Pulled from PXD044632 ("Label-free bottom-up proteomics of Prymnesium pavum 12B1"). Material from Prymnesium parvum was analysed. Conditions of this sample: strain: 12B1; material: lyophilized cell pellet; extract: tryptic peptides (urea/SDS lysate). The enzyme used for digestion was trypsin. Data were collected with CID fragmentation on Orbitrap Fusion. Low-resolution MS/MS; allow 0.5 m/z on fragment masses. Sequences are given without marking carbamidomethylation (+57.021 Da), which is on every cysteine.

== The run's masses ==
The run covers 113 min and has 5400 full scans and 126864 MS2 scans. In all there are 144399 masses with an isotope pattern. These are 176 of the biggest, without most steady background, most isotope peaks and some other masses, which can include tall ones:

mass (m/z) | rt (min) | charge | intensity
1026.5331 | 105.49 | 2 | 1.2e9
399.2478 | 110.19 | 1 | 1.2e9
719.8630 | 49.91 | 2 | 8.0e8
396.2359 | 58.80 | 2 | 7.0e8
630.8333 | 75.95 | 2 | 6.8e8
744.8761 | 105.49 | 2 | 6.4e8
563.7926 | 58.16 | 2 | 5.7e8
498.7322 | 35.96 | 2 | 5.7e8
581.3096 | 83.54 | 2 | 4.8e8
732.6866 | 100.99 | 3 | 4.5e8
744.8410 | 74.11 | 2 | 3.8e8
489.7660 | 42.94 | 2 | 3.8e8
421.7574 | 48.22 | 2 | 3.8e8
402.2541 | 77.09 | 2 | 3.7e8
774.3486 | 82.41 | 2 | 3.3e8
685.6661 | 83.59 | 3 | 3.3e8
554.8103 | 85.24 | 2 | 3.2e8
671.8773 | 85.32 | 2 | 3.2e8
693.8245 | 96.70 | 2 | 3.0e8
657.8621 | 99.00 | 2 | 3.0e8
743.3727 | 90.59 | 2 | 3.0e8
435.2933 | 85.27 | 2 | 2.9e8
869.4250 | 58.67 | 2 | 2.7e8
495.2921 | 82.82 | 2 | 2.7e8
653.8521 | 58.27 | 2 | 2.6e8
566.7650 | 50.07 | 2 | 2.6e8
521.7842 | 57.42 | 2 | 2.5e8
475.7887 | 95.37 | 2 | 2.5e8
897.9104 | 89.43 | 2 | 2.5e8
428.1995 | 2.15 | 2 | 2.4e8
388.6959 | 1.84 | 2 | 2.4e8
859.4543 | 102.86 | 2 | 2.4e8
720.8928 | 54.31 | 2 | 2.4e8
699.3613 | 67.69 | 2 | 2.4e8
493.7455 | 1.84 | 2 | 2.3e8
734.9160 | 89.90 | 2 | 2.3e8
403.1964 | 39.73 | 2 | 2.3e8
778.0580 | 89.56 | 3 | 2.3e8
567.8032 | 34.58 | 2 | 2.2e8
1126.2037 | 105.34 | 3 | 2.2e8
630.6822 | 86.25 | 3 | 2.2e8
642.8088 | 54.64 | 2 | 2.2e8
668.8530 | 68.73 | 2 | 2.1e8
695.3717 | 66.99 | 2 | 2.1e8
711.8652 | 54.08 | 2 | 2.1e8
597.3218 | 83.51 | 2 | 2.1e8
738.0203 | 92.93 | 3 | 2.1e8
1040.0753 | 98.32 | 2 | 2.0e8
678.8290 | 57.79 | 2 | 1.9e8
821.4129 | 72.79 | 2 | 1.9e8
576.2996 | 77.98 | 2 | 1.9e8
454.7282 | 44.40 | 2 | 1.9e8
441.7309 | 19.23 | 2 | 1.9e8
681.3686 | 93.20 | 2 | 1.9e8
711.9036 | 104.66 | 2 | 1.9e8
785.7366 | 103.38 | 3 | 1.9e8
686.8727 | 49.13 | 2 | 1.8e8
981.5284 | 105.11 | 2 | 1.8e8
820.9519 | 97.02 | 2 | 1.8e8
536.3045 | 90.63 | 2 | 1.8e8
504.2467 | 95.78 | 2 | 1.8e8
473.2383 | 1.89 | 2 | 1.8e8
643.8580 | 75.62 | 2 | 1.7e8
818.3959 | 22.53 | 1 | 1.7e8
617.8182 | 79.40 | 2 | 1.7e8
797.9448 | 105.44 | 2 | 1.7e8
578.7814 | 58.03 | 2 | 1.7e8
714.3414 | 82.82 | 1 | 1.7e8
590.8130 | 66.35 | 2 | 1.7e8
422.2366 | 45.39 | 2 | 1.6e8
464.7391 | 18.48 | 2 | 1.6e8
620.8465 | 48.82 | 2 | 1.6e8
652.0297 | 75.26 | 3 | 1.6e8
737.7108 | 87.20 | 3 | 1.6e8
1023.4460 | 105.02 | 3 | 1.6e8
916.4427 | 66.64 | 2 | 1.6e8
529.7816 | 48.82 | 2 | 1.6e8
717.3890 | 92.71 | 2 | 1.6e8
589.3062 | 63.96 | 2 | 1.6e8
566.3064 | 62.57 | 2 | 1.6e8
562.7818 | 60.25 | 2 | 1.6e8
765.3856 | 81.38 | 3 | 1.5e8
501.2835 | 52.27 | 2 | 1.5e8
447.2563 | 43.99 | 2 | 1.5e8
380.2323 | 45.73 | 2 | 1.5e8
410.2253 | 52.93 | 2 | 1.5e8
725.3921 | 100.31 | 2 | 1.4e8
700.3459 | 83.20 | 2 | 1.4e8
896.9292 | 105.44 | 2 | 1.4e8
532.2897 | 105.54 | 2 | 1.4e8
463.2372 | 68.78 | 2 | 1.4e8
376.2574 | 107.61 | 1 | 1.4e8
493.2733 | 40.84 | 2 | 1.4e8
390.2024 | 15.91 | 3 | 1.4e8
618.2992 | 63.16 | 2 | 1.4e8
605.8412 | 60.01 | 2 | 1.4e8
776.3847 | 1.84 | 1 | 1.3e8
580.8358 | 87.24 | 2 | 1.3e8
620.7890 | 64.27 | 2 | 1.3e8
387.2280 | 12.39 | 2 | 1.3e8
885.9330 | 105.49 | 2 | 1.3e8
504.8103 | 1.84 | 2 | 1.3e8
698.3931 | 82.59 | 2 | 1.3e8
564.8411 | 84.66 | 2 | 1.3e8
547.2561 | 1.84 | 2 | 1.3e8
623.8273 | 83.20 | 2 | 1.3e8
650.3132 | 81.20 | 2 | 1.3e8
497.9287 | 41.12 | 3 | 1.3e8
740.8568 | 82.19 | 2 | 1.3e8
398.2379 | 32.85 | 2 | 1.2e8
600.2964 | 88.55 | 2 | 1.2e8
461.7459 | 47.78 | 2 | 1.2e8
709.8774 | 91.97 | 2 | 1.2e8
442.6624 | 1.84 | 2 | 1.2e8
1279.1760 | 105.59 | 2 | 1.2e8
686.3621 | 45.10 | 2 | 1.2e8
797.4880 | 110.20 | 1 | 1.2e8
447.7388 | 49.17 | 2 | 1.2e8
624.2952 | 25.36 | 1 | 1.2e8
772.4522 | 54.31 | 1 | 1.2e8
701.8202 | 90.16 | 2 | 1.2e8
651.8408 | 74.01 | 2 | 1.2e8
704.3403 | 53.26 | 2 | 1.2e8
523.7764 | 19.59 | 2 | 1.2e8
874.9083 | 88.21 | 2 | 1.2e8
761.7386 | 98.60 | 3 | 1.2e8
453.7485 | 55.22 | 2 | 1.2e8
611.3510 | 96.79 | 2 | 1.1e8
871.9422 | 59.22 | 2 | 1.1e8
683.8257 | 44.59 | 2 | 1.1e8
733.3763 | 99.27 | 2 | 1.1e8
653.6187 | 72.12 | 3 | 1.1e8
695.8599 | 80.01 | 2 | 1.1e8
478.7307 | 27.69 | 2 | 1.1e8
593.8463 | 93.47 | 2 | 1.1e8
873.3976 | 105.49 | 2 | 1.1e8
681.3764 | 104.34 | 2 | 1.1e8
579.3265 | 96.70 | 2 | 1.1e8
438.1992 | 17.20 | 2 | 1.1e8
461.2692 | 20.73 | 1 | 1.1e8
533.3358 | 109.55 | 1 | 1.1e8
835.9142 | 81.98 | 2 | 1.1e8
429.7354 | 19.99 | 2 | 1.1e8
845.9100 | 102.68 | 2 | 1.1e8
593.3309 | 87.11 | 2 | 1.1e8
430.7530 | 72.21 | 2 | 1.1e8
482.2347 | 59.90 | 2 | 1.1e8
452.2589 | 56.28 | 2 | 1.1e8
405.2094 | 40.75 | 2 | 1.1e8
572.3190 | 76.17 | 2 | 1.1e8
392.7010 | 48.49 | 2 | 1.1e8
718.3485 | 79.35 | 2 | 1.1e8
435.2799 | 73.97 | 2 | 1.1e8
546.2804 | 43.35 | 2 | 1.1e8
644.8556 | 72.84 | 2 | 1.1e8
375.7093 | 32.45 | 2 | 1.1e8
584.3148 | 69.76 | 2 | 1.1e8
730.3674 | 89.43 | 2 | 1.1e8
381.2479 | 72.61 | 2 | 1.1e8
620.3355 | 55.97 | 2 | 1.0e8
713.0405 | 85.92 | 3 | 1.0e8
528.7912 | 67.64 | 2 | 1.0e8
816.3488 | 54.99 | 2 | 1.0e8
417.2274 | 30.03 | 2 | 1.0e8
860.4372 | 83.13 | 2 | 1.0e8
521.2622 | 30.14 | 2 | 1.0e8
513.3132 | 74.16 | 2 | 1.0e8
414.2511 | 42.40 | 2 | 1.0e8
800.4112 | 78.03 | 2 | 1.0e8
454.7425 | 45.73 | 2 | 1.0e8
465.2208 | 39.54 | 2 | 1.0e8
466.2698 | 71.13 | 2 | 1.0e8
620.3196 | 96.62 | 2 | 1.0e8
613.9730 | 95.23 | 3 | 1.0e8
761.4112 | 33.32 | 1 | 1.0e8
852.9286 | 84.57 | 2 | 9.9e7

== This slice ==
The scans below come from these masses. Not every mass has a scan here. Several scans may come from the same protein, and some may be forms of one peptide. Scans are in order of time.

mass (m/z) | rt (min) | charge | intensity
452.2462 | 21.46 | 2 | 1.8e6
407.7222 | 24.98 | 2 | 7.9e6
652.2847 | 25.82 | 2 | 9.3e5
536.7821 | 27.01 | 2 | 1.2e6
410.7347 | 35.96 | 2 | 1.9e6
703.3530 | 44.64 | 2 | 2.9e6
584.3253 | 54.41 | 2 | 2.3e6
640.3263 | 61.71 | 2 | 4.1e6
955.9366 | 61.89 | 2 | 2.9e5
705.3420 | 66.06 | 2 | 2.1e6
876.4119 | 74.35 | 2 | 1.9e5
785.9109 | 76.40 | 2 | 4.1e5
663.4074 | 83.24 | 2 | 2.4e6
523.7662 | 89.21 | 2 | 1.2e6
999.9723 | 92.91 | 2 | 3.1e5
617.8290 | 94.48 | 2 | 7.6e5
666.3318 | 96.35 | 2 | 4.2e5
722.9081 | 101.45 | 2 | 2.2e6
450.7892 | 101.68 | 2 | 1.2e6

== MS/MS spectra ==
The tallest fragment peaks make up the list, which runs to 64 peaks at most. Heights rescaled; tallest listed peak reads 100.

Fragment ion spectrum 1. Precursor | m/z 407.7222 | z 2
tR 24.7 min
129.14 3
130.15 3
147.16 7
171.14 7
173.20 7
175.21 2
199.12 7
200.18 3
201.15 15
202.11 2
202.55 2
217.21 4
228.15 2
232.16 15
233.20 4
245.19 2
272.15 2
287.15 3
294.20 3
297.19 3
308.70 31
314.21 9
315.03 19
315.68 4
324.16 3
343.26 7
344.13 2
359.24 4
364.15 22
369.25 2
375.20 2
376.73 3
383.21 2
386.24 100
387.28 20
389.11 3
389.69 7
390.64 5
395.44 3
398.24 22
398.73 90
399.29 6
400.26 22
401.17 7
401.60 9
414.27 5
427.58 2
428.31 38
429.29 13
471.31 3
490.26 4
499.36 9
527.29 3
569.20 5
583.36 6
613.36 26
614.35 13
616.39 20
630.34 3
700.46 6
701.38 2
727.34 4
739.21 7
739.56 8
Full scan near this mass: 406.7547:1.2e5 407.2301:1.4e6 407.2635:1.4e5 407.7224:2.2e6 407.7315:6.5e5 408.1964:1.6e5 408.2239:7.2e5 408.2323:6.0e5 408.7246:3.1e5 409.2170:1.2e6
Putative IDs:
1. (+42.01)-SSALPAAR	favoured
Peaks accounted for: 398.73 [precursor-H2O++] | 199.12 [b_2-H2O+] | 414.27 [y_4+] | 569.20 [b_6+] | 217.21 [b_2+] | 527.29 [y_5+] | 175.21 [y_1+] | 228.15 [y_2-H2O+] | 383.21 [b_4-H2O+]

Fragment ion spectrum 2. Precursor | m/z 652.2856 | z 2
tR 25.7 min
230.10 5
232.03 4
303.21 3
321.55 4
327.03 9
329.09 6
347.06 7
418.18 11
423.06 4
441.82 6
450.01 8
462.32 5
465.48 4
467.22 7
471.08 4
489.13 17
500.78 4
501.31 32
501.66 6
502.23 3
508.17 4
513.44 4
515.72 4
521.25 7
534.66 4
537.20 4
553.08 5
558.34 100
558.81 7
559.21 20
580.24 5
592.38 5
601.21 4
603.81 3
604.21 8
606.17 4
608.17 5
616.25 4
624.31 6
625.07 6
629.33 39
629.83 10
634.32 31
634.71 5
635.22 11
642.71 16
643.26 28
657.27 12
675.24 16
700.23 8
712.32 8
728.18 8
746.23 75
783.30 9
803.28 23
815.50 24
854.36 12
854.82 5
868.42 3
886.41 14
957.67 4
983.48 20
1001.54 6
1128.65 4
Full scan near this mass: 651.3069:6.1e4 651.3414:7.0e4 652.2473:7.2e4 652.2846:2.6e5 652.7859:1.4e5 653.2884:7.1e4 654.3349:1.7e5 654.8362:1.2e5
Putative IDs:
1. DACAADAAGPTGAR	secure
Peaks accounted for: 558.34 [y_6+] | 746.23 [b_8+] | 629.33 [y_7+] | 501.31 [y_5+] | 643.26 [precursor-H2O++] | 815.50 [y_9+] | 803.28 [b_9+] | 983.48 [b_11-H2O+] | 489.13 [b_5+] | 675.24 [b_7+] | 886.41 [y_10+] | 657.27 [b_7-H2O+] | 418.18 [b_4+] | 604.21 [b_6+] | 700.23 [y_8+] | 728.18 [b_8-H2O+] | 347.06 [b_3+] | 1001.54 [b_11+] | 329.09 [b_3-H2O+] | 471.08 [b_5-H2O+] | 303.21 [y_3+] | 868.42 [y_10-H2O+]

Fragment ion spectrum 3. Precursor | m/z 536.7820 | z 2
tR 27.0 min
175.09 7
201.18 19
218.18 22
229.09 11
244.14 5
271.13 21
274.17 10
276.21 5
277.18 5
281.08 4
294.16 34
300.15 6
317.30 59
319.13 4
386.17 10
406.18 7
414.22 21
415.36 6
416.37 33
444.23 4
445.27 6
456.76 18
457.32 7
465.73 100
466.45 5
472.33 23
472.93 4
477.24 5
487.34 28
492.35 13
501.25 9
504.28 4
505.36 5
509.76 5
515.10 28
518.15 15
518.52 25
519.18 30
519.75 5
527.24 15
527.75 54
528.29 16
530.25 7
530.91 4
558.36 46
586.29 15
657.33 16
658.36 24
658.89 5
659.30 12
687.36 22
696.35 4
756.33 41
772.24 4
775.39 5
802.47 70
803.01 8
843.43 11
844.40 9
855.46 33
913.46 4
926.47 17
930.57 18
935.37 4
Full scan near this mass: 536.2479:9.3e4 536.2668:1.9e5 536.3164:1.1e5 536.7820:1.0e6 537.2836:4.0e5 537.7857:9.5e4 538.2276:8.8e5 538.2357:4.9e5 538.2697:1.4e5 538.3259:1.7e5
Putative IDs:
1. AAQDEAAVVAK	secure
Peaks accounted for: 465.73 [y_9++] | 802.47 [y_8+] | 317.30 [y_3+] | 527.75 [precursor-H2O++] | 558.36 [y_6+] | 756.33 [b_8+] | 855.46 [b_9+] | 416.37 [y_4+] | 515.10 [b_5+] | 487.34 [y_5+] | 218.18 [y_2+] | 687.36 [y_7+] | 271.13 [b_3+] | 201.18 [y_2-NH3+] | 930.57 [y_9+] | 926.47 [b_10+] | 657.33 [b_7+] | 586.29 [b_6+] | 386.17 [b_4+] | 501.25 [y_10++] | 300.15 [y_3-NH3+] | 913.46 [y_9-NH3+]

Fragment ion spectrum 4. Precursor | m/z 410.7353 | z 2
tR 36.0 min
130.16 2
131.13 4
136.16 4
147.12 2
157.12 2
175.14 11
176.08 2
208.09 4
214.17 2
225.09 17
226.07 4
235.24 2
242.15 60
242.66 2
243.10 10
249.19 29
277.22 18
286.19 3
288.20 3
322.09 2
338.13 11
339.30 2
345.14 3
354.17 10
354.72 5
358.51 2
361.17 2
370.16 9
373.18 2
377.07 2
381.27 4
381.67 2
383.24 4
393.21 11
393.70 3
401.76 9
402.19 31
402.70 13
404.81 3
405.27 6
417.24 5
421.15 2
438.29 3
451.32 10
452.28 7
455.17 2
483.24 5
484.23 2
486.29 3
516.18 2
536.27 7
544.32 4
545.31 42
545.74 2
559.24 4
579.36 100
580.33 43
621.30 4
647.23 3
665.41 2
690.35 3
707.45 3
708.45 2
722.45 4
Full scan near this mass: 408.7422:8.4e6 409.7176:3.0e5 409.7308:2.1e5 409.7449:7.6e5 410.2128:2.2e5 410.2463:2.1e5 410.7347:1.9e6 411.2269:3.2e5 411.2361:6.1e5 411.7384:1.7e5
Putative IDs:
1. LGAQLYR	probable
Peaks accounted for: 579.36 [y_4+] | 242.15 [b_3+] | 580.33 [y_4+ isotope] | 402.19 [precursor-H2O++] | 225.09 [b_3-NH3+] | 402.70 [precursor-NH3++] | 338.13 [y_2+] | 175.14 [y_1+] | 354.17 [y_6++] | 451.32 [y_3+] | 370.16 [b_4+] | 483.24 [b_5+] | 136.16 [imm Y] | 690.35 [y_6-NH3+] | 707.45 [y_6+] | 214.17 [a_3+] | 484.23 [b_5+ isotope] | 157.12 [y_1-H2O+]

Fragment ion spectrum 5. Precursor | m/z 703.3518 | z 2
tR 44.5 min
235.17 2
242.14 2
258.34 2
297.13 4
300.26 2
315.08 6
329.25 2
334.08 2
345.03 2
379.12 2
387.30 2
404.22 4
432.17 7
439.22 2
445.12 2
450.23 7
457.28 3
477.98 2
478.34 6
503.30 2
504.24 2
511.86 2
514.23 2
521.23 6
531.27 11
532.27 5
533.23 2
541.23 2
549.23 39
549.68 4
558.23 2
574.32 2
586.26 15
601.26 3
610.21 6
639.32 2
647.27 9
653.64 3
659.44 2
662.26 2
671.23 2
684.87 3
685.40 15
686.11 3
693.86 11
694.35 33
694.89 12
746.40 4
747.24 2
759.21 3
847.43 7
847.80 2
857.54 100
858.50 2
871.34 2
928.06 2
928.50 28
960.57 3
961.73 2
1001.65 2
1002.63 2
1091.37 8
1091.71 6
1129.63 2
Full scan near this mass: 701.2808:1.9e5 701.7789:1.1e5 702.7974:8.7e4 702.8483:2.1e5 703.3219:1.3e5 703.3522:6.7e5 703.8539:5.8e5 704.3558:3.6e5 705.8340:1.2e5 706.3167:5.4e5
Putative IDs:
1. VSQYAPINETQR	secure
Peaks accounted for: 857.54 [y_7+] | 549.23 [b_5+] | 694.35 [precursor-H2O++] | 928.50 [y_8+] | 531.27 [b_5-H2O+] | 647.27 [y_5+] | 450.23 [a_4+] | 478.34 [b_4+] | 315.08 [b_3+] | 521.23 [a_5+] | 1091.71 [y_9+] | 297.13 [b_3-H2O+] | 404.22 [y_3+] | 759.21 [b_7+] | 858.50 [y_7+ isotope]

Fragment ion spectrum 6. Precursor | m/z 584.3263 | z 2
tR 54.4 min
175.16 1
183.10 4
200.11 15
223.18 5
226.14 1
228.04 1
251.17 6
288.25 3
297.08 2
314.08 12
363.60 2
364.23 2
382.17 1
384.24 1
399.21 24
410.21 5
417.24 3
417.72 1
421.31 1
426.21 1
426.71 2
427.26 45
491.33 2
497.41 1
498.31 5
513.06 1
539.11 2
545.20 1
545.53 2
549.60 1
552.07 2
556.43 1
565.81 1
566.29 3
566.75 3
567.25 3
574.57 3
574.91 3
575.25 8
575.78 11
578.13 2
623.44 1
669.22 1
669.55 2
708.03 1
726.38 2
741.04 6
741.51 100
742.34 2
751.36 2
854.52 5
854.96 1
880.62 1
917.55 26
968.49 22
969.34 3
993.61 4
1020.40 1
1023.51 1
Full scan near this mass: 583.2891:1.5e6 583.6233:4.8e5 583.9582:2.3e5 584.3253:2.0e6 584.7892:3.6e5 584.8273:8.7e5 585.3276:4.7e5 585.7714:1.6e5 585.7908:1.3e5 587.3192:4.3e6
Putative IDs:
1. AQNIPVQELR	secure
Peaks accounted for: 741.51 [y_6+] | 427.26 [b_4+] | 399.21 [a_4+ or y_3-H2O+] | 968.49 [y_8+] | 200.11 [b_2+] | 314.08 [b_3+] | 575.25 [precursor-H2O++] | 854.52 [y_7+] | 410.21 [b_4-NH3+] | 183.10 [b_2-NH3+] | 993.61 [b_9+] | 969.34 [y_8+ isotope] | 288.25 [y_2+] | 417.24 [y_3+] | 742.34 [y_6+ isotope]

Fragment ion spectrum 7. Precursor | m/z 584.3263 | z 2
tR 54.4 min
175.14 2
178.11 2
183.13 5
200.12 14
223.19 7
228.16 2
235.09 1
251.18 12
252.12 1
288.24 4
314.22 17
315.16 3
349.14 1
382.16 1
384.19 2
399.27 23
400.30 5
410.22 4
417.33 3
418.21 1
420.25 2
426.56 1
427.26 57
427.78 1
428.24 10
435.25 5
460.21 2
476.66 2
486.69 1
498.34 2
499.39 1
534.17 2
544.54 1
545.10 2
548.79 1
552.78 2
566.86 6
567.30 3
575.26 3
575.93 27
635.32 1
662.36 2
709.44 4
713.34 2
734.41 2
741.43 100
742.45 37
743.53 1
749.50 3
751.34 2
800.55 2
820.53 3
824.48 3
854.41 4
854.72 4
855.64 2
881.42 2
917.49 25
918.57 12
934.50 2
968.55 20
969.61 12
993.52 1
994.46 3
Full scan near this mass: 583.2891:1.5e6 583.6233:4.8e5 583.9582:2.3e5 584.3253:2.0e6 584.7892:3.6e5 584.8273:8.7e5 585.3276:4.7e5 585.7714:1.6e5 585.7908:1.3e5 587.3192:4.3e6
Same precursor as scan 6 and at about the same time. The peaks in common include that scan's b_2+, b_3+, b_4+, y_2+, y_3+, y_6+, y_7+ and y_8+.
Putative IDs:
1. AQNIPVQELR	secure
Peaks accounted for: 741.43 [y_6+] | 427.26 [b_4+] | 742.45 [y_6+ isotope] | 399.27 [a_4+ or y_3-H2O+] | 968.55 [y_8+] | 314.22 [b_3+] | 200.12 [b_2+] | 969.61 [y_8+ isotope] | 183.13 [b_2-NH3+] | 288.24 [y_2+] | 410.22 [b_4-NH3+] | 854.41 [y_7+] | 575.26 [precursor-H2O++] | 417.33 [y_3+]

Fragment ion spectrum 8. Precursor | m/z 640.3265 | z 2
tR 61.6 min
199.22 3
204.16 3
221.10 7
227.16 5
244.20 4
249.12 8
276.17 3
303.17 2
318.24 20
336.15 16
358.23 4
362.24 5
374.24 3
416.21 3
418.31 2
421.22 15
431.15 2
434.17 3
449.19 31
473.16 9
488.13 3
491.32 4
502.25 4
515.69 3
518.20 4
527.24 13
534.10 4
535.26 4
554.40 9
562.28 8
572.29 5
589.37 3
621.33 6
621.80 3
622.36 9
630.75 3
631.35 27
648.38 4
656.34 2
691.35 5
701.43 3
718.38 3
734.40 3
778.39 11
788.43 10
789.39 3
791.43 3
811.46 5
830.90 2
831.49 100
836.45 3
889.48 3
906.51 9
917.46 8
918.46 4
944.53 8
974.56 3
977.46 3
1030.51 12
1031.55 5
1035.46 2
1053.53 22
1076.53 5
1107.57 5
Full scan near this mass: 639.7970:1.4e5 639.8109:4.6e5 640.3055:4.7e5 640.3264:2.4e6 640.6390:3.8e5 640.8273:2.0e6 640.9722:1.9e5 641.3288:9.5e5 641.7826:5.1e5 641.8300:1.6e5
Putative IDs:
1. ILFQSEGSDVGK	secure
Peaks accounted for: 631.35 [precursor-H2O++] | 1053.53 [y_10+] | 527.24 [y_10++] | 778.39 [y_8+] | 906.51 [y_9+] | 562.28 [y_6+] | 1076.53 [b_10+] | 572.29 [b_5-NH3+] | 227.16 [b_2+] | 691.35 [y_7+] | 502.25 [b_4+] | 199.22 [a_2+] | 889.48 [y_9-NH3+] | 589.37 [b_5+] | 718.38 [b_6+] | 701.43 [b_6-NH3+] | 204.16 [y_2+] | 977.46 [b_9+] | 374.24 [b_3+] | 418.31 [y_4+] | 1035.46 [y_10-H2O+] | 303.17 [y_3+]

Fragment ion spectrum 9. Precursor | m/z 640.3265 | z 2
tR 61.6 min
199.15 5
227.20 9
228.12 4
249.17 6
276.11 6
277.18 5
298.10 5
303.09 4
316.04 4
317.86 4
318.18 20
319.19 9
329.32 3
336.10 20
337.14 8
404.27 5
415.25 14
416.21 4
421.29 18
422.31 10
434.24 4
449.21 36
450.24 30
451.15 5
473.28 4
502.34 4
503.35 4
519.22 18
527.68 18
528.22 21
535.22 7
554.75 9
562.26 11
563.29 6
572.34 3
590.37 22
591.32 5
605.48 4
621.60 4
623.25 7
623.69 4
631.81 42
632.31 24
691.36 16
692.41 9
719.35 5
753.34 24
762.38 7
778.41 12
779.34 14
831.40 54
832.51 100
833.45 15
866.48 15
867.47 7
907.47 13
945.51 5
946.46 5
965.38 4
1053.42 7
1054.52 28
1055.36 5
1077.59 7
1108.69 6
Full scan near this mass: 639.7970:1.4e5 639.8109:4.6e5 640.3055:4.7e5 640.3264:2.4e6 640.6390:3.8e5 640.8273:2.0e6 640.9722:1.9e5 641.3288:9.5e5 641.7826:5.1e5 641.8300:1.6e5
The same precursor as scan 8 and at about the same time. The peaks in common include scan 8's b_2+, b_4+, y_3+, y_6+, y_7+, y_8+, y_10+ and y_10++.
Putative IDs:
1. ILFQSEGSDVGK	probable
Peaks accounted for: 631.81 [precursor-H2O++] | 527.68 [y_10++] | 691.36 [y_7+] | 778.41 [y_8+] | 562.26 [y_6+] | 227.20 [b_2+] | 692.41 [y_7+ isotope] | 1053.42 [y_10+] | 199.15 [a_2+] | 502.34 [b_4+] | 303.09 [y_3+] | 572.34 [b_5-NH3+]

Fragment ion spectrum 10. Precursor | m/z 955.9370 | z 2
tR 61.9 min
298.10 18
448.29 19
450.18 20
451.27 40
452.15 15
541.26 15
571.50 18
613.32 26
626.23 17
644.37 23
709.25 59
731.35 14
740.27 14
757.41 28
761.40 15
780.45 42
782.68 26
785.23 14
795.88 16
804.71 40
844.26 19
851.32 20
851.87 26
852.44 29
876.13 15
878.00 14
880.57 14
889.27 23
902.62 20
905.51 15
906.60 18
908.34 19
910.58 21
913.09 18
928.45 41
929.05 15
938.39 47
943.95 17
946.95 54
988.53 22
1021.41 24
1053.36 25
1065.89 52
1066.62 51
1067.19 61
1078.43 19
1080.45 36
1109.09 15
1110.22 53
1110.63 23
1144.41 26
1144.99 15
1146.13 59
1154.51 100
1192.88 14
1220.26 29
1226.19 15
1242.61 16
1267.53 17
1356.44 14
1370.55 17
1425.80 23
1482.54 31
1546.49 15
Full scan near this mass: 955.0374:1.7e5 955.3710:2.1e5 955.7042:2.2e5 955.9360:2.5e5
Putative IDs:
1. LEVSGGTITDSAATCDGTR	secure
Peaks accounted for: 1154.51 [y_11+] | 709.25 [y_6+] | 946.95 [precursor-H2O++] | 938.39 [y_9+] | 780.45 [y_7+] | 1482.54 [y_15+] | 757.41 [b_8+] | 1053.36 [y_10+] | 644.37 [b_7+] | 851.32 [y_8+] | 448.29 [y_4+] | 626.23 [b_7-H2O+] | 1267.53 [y_12+]

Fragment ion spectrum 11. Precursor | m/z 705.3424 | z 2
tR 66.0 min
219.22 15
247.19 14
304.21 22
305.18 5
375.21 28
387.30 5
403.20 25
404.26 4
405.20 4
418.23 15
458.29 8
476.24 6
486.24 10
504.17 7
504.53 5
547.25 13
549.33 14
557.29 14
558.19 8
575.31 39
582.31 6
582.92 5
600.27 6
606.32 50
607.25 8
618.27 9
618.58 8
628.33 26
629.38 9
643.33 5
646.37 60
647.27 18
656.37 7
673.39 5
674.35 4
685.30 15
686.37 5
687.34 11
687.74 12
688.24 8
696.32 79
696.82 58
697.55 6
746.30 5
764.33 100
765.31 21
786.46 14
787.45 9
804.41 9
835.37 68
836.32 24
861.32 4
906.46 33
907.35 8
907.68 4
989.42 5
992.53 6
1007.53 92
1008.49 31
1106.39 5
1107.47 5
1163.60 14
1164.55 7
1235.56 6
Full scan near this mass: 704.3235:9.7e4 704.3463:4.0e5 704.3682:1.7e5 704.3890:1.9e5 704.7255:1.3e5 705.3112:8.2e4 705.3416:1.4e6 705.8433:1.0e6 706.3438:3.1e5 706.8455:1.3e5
Putative IDs:
1. VFGVTAAGTGMNER	secure
Peaks accounted for: 764.33 [y_7+] | 1007.53 [y_10+] | 696.32 [precursor-H2O++] | 835.37 [y_8+] | 646.37 [b_7+] | 606.32 [y_5+] | 575.31 [b_6+] | 906.46 [y_9+] | 1008.49 [y_10+ isotope] | 375.21 [a_4+] | 628.33 [b_7-H2O+] | 403.20 [b_4+] | 836.32 [y_8+ isotope] | 304.21 [y_2+ or b_3+] | 765.31 [y_7+ isotope] | 647.27 [b_7+ isotope] | 418.23 [y_3+] | 219.22 [a_2+] | 549.33 [y_4+] | 247.19 [b_2+] | 786.46 [b_9-H2O+] | 1163.60 [y_12+] | 557.29 [b_6-H2O+] | 486.24 [b_5-H2O+] | 629.38 [b_7-H2O+ isotope] | 804.41 [b_9+] | 787.45 [b_9-H2O+ isotope] | 607.25 [y_5+ isotope] | 907.35 [y_9+ isotope] | 1164.55 [y_12+ isotope] | 476.24 [a_5+] | 992.53 [b_11+] | 1235.56 [b_13+] | 582.31 [y_12++] | 989.42 [y_10-H2O+] | 746.30 [y_7-H2O+] | 404.26 [b_4+ isotope]

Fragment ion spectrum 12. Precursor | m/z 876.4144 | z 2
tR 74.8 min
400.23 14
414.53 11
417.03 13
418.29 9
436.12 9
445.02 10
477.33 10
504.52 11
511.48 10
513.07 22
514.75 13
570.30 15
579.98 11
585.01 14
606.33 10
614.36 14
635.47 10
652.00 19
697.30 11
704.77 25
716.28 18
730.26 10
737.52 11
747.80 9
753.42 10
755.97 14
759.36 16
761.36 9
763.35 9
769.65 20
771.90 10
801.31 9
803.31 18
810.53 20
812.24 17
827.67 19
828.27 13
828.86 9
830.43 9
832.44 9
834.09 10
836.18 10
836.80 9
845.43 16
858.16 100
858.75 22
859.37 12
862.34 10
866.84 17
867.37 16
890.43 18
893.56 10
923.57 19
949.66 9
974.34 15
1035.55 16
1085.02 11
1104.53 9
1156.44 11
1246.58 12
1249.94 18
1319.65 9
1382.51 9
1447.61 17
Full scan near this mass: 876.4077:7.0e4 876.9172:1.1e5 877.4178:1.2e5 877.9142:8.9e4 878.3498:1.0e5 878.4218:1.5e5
Putative IDs:
1. AAVQMM(+15.99)DVSGLEAQASK	uncertain
2. AAVQM(+15.99)MDVSGLEAQASK	uncertain
Peaks accounted for (first sequence): 890.43 [y_9+] | 803.31 [y_8+] | 1447.61 [b_14+] | 867.37 [precursor-H2O++] | 755.97 [y_14++] | 862.34 [b_8+] | 1319.65 [b_13+] | 1104.53 [y_11+] | 763.35 [b_7+] | 1382.51 [y_13+]

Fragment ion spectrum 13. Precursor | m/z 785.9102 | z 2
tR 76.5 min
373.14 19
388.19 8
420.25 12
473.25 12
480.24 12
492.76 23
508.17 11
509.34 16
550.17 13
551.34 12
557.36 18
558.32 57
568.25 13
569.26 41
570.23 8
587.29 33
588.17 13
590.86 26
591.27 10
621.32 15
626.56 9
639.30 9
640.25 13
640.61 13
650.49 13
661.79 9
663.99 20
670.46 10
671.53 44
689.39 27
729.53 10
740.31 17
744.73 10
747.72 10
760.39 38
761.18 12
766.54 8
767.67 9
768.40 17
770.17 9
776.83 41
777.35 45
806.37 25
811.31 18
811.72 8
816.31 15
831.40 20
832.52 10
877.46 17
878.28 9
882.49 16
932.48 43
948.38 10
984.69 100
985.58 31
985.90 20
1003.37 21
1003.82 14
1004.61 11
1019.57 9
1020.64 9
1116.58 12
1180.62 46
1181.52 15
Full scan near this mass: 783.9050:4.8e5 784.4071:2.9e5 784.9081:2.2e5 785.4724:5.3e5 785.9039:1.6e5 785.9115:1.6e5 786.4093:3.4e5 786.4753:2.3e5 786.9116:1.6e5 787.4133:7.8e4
Putative IDs:
1. EDPIIATAATDGQIR	probable
Peaks accounted for: 777.35 [precursor-H2O++] | 932.48 [y_9+] | 760.39 [y_7+] | 689.39 [y_6+] | 1003.37 [y_10+] | 831.40 [y_8+] | 663.99 [y_13++] | 811.31 [b_8+] | 740.31 [b_7+] | 882.49 [b_9+] | 621.32 [b_6-H2O+] | 550.17 [b_5-H2O+] | 568.25 [b_5+] | 473.25 [y_4+] | 1116.58 [y_11+] | 832.52 [y_8+ isotope] | 639.30 [b_6+]

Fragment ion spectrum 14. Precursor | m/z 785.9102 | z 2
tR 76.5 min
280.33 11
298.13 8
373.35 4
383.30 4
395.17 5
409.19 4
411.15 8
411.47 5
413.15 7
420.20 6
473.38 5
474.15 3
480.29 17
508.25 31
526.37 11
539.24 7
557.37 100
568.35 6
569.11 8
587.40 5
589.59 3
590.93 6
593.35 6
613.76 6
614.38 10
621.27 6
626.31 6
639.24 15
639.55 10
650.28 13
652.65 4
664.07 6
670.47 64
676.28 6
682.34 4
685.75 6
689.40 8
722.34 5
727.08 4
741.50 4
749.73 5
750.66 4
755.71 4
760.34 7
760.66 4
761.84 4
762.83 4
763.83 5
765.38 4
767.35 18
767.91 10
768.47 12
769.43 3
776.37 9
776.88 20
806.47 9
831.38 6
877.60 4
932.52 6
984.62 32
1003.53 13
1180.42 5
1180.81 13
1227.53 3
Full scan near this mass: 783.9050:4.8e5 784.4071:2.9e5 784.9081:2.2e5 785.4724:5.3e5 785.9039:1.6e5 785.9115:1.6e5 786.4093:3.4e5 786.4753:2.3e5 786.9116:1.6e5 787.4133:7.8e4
The same precursor as scan 13 and at about the same time. Recurring here: scan 13's b_6+, y_4+, y_6+, y_7+, y_8+, y_9+, y_10+ and y_13++.
Putative IDs:
1. EDPIIATAATDGQIR	favoured
Peaks accounted for: 776.88 [precursor-H2O++] | 639.24 [b_6+] | 1003.53 [y_10+] | 689.40 [y_6+] | 760.34 [y_7+] | 831.38 [y_8+] | 568.35 [b_5+] | 664.07 [y_13++] | 932.52 [y_9+] | 621.27 [b_6-H2O+] | 473.38 [y_4+] | 722.34 [b_7-H2O+]

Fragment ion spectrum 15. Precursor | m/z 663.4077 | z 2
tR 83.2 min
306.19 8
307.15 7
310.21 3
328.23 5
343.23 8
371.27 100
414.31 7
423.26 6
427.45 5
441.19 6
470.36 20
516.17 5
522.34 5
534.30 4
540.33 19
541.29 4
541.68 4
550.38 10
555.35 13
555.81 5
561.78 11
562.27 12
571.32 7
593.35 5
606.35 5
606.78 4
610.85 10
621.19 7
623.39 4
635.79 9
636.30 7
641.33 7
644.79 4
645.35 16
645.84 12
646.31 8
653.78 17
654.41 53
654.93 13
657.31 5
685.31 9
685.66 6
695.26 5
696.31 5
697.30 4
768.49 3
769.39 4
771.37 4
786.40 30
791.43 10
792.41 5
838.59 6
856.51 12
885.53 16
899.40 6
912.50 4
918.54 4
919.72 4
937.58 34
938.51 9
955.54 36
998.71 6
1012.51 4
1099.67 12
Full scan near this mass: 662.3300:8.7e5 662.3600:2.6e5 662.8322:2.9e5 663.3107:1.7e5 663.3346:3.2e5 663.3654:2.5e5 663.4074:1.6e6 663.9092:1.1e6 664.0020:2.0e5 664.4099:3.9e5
Putative IDs:
1. LITLVTNTVPVR	secure
Peaks accounted for: 371.27 [y_3+] | 654.41 [precursor-H2O++] | 955.54 [b_9+] | 937.58 [b_9-H2O+] | 786.40 [y_7+] | 470.36 [y_4+] | 540.33 [b_5+] | 885.53 [y_8+] | 1099.67 [y_10+] | 856.51 [b_8+] | 550.38 [y_10++] | 685.31 [y_6+] | 343.23 [y_6++] | 641.33 [b_6+] | 571.32 [y_5+] | 998.71 [y_9+] | 423.26 [b_4-H2O+] | 838.59 [b_8-H2O+] | 328.23 [b_3+] | 522.34 [b_5-H2O+] | 623.39 [b_6-H2O+] | 769.39 [y_7-NH3+] | 541.29 [b_5+ isotope] | 768.49 [y_7-H2O+] | 310.21 [b_3-H2O+]

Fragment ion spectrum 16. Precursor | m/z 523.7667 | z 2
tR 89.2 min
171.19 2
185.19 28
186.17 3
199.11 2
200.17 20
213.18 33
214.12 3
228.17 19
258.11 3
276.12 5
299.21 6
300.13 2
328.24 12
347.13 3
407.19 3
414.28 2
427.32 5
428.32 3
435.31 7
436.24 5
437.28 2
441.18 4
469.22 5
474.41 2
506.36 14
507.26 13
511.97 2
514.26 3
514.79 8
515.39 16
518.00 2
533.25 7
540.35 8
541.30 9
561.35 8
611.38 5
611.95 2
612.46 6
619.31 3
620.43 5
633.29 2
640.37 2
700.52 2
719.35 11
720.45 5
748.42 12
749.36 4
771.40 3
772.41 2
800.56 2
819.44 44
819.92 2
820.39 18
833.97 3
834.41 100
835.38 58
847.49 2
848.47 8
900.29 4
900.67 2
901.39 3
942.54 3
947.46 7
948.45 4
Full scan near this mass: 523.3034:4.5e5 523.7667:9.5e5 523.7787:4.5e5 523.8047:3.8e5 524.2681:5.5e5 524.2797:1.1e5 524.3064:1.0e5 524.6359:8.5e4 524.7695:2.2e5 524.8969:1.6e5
Putative IDs:
1. VLDWWAEK	secure
Peaks accounted for: 834.41 [y_6+] | 835.38 [y_6+ isotope] | 213.18 [b_2+] | 185.19 [a_2+] | 328.24 [b_3+] | 719.35 [y_5+] | 514.79 [precursor-H2O++] | 947.46 [y_7+] | 533.25 [y_4+] | 720.45 [y_5+ isotope] | 276.12 [y_2+] | 948.45 [y_7+ isotope] | 771.40 [b_6+] | 514.26 [b_4+] | 347.13 [y_3+]

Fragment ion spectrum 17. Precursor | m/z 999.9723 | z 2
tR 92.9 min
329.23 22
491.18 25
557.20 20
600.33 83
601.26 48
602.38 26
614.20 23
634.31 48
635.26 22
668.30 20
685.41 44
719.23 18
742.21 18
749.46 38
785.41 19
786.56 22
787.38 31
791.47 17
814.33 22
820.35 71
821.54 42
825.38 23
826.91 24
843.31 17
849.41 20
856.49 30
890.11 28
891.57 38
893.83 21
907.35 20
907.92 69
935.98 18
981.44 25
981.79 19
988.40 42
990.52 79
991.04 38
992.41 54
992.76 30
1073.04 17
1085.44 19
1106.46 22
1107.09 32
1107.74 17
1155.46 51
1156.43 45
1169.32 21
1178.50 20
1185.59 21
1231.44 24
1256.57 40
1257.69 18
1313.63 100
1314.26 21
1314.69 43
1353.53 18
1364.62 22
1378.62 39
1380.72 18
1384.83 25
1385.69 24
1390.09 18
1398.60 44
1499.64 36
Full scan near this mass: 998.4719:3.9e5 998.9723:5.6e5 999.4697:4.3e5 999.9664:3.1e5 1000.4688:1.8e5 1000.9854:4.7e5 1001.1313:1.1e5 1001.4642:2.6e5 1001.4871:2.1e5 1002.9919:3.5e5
Putative IDs:
1. LAWQDAGTYTAADGTFGPR via the M+1 peak	secure
Peaks accounted for: 1313.63 [y_13+] | 990.52 [precursor-H2O++] | 820.35 [y_8+] | 992.41 [y_10+] | 1155.46 [y_11+] | 634.31 [y_6+] | 1156.43 [y_11+ isotope] | 685.41 [b_6+] | 821.54 [y_8+ isotope] | 988.40 [b_9-H2O+] | 1256.57 [y_12+] | 749.46 [y_7+] | 891.57 [y_9+] | 1499.64 [y_15+] | 1384.83 [y_14+] | 1231.44 [b_12-H2O+] | 1385.69 [y_14+ isotope] | 825.38 [b_8-H2O+] | 614.20 [b_5+] | 814.33 [y_16++] | 1364.62 [b_13+] | 635.26 [y_6+ isotope] | 329.23 [y_3+] | 1178.50 [b_11+] | 668.30 [b_6-NH3+] | 907.35 [y_17++] | 1257.69 [y_12+ isotope] | 742.21 [b_7+] | 843.31 [b_8+] | 1107.74 [b_10+]

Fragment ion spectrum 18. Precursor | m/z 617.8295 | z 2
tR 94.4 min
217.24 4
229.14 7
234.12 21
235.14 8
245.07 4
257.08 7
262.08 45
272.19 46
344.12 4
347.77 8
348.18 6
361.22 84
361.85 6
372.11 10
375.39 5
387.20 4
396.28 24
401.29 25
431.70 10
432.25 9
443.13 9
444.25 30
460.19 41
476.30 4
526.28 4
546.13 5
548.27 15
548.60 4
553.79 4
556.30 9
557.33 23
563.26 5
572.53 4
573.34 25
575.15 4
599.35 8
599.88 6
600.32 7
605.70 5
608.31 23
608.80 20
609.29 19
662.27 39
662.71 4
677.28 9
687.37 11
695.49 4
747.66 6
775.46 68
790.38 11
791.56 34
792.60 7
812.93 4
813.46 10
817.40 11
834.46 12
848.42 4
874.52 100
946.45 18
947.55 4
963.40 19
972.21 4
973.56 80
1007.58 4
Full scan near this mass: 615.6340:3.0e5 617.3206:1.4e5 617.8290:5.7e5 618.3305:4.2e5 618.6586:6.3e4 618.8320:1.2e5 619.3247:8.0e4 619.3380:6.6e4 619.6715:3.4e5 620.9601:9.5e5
Putative IDs:
1. NFVVINFEPR	secure
Peaks accounted for: 874.52 [y_7+] | 361.22 [b_3+] | 973.56 [y_8+] | 775.46 [y_6+] | 272.19 [y_2+] | 262.08 [b_2+] | 460.19 [b_4+] | 662.27 [y_5+] | 573.34 [b_5+] | 401.29 [y_3+] | 234.12 [a_2+] | 608.80 [precursor-H2O++] | 963.40 [b_8+] | 946.45 [b_8-NH3+] | 548.27 [y_4+] | 834.46 [b_7+] | 817.40 [b_7-NH3+] | 687.37 [b_6+] | 432.25 [a_4+] | 556.30 [b_5-NH3+] | 443.13 [b_4-NH3+] | 947.55 [b_8-NH3+ isotope] | 344.12 [b_3-NH3+] | 245.07 [b_2-NH3+]

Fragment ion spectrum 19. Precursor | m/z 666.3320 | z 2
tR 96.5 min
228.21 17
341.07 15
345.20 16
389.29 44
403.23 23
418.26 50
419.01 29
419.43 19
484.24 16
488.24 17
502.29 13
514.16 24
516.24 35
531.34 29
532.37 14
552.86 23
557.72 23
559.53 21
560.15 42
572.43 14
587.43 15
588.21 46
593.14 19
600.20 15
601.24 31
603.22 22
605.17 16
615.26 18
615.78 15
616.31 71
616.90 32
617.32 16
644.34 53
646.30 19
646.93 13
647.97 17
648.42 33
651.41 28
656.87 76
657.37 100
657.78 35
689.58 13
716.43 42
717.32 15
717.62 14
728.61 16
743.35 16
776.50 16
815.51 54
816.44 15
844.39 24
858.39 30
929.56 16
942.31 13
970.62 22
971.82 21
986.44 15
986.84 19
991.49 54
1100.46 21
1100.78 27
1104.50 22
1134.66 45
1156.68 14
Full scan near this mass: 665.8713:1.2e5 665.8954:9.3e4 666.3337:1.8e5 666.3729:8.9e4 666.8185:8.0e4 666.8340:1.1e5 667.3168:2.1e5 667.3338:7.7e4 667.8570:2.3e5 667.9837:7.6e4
Putative IDs:
1. GVALFDQSYFGK	secure
Peaks accounted for: 657.37 [precursor-H2O++] | 991.49 [y_8+] | 588.21 [y_10++] | 601.24 [y_5+] | 844.39 [y_7+] | 514.16 [y_4+] | 552.86 [y_9++] | 1104.50 [y_9+] | 603.22 [b_6+] | 488.24 [b_5+] | 228.21 [b_3+] | 341.07 [b_4+]

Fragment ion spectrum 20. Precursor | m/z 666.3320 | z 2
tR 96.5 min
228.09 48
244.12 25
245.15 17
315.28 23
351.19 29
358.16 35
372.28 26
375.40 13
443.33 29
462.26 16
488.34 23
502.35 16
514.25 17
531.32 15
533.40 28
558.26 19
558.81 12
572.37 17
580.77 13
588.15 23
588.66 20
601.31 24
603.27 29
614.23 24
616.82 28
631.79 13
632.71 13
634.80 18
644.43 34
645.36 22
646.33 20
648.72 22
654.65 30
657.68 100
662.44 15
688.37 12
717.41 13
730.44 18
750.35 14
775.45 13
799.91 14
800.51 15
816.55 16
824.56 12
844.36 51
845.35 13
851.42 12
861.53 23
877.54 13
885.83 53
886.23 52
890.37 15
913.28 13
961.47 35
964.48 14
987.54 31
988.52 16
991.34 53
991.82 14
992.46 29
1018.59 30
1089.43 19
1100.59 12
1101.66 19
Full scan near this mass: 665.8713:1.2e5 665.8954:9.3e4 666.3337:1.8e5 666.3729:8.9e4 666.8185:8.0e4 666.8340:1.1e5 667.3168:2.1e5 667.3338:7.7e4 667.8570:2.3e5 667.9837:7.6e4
Same precursor as scan 19 and at about the same time. The peaks in common include scan 19's b_3+, b_5+, b_6+, y_4+, y_5+, y_7+ and y_8+.
Putative IDs:
1. GVALFDQSYFGK	secure
Peaks accounted for: 657.68 [precursor-H2O++] | 991.34 [y_8+] | 844.36 [y_7+] | 228.09 [b_3+] | 351.19 [y_3+] | 603.27 [b_6+] | 601.31 [y_5+] | 488.34 [b_5+] | 514.25 [y_4+] | 964.48 [b_9-NH3+] | 845.35 [y_7+ isotope]

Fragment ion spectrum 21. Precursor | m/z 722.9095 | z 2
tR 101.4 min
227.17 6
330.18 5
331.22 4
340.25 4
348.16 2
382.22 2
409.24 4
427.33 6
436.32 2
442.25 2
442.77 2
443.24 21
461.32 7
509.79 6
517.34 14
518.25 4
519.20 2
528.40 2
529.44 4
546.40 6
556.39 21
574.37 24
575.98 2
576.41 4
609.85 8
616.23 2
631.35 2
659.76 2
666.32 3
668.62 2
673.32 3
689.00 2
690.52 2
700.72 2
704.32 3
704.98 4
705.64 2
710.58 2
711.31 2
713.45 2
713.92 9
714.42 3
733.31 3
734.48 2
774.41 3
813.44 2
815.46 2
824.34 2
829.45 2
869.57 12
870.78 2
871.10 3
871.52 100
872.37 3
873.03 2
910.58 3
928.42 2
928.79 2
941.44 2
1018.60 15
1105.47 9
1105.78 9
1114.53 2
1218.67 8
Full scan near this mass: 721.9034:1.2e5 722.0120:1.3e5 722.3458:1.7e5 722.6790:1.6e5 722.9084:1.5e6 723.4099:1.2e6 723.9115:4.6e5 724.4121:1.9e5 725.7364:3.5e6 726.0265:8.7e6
Putative IDs:
1. LLLSFPTGVGEGVR	secure
Peaks accounted for: 871.52 [y_9+] | 574.37 [b_5+] | 556.39 [b_5-H2O+] | 443.24 [y_4-NH3+] | 1018.60 [y_10+] | 517.34 [y_5+] | 1105.47 [y_11+] | 713.92 [precursor-H2O++] | 1218.67 [y_12+] | 609.85 [y_12++] | 546.40 [a_5+] | 227.17 [b_2+] | 509.79 [y_10++] | 427.33 [b_4+] | 340.25 [b_3+] | 331.22 [y_3+] | 518.25 [y_5+ isotope] | 409.24 [b_4-H2O+] | 910.58 [b_9-H2O+] | 673.32 [y_7+] | 872.37 [y_9+ isotope] | 774.41 [y_8+] | 436.32 [y_9++] | 829.45 [b_8+] | 442.25 [y_4-H2O+]

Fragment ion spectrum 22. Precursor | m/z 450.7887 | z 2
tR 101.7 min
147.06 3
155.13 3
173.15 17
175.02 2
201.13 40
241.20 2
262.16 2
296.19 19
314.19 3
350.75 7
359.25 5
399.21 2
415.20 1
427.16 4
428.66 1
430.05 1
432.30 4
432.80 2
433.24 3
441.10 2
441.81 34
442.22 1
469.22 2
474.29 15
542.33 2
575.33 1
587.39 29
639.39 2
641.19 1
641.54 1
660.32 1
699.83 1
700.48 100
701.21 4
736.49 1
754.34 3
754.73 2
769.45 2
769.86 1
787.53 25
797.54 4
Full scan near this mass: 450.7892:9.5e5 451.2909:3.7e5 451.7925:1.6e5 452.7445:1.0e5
Putative IDs:
1. LSLIDVLK	secure
Peaks accounted for: 700.48 [y_6+] | 201.13 [b_2+] | 441.81 [precursor-H2O++] | 587.39 [y_5+] | 787.53 [y_7+] | 296.19 [b_3-H2O+] | 173.15 [a_2+] | 474.29 [y_4+] | 350.75 [y_6++] | 359.25 [y_3+] | 427.16 [b_4+] | 314.19 [b_3+] | 754.34 [b_7+] | 147.06 [y_1+] | 542.33 [b_5+]

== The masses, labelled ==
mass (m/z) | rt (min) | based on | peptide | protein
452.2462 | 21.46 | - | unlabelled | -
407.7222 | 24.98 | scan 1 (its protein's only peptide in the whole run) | (+42.01)-SSALPAAR (uncertain) | Uncharacterized protein (A0AB34IEH1), if the peptide is right (rests on one peptide)
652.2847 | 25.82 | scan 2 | DACAADAAGPTGAR | Uncharacterized protein (A0AB34K7U1)
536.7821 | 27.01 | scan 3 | AAQDEAAVVAK | Uncharacterized protein (A0AB34K7U1)
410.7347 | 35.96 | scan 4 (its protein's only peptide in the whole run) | LGAQLYR | Uncharacterized protein (A0AB34JQP3) (rests on one peptide)
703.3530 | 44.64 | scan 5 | VSQYAPINETQR | Piwi domain-containing protein (A0AB34JTE9)
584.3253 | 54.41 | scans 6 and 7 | AQNIPVQELR | Rhodanese domain-containing protein (A0AB34JYW7)
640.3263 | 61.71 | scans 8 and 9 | ILFQSEGSDVGK | Rhodanese domain-containing protein (A0AB34JYW7)
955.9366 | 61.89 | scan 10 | LEVSGGTITDSAATCDGTR | L-ascorbate peroxidase (A0AB34JIS6)
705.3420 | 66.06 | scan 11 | VFGVTAAGTGMNER | Rhodanese domain-containing protein (A0AB34JYW7)
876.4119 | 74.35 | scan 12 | AAVQMM(+15.99)DVSGLEAQASK (site uncertain) | Chloroplast light harvesting protein (A0AB34JIF1)
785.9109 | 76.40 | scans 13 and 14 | EDPIIATAATDGQIR | Uncharacterized protein (A0AB34K7U1)
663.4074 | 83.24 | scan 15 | LITLVTNTVPVR | Piwi domain-containing protein (A0AB34JTE9)
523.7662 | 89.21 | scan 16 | VLDWWAEK | Piwi domain-containing protein (A0AB34JTE9)
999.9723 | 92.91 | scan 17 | LAWQDAGTYTAADGTFGPR via the M+1 peak | L-ascorbate peroxidase (A0AB34JIS6)
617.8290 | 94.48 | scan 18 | NFVVINFEPR | Piwi domain-containing protein (A0AB34JTE9)
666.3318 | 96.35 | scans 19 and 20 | GVALFDQSYFGK | Dimethylglycine dehydrogenase (A0AB34IIU9)
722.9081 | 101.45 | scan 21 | LLLSFPTGVGEGVR | Uncharacterized protein (A0AB34K7U1)
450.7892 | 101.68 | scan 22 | LSLIDVLK | Uncharacterized protein (A0AB34K7U1)

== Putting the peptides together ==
- Scans 2, 3, 13, 21 and 22: 5 peptides of Uncharacterized protein (AB1Y20_010063, A0AB34K7U1). These scans cover residues 24-34, 68-81, 156-169, 179-193 and 305-312 of its 572 residues. Scan 14 may belong here too.
- Scans 5, 15, 16 and 18: 4 peptides of Piwi domain-containing protein (AB1Y20_020427, A0AB34JTE9). These scans cover residues 148-159, 432-439, 594-603 and 1021-1032 of its 1038 residues.
- Scans 6, 7, 8, 9 and 11: 3 peptides of Rhodanese domain-containing protein (AB1Y20_014924, A0AB34JYW7). These scans cover residues 346-359, 392-403 and 505-514 of its 570 residues.
- Scans 10 and 17: 2 peptides of L-ascorbate peroxidase (AB1Y20_022180, A0AB34JIS6). These scans cover residues 108-126 and 1242-1260 of its 2500 residues.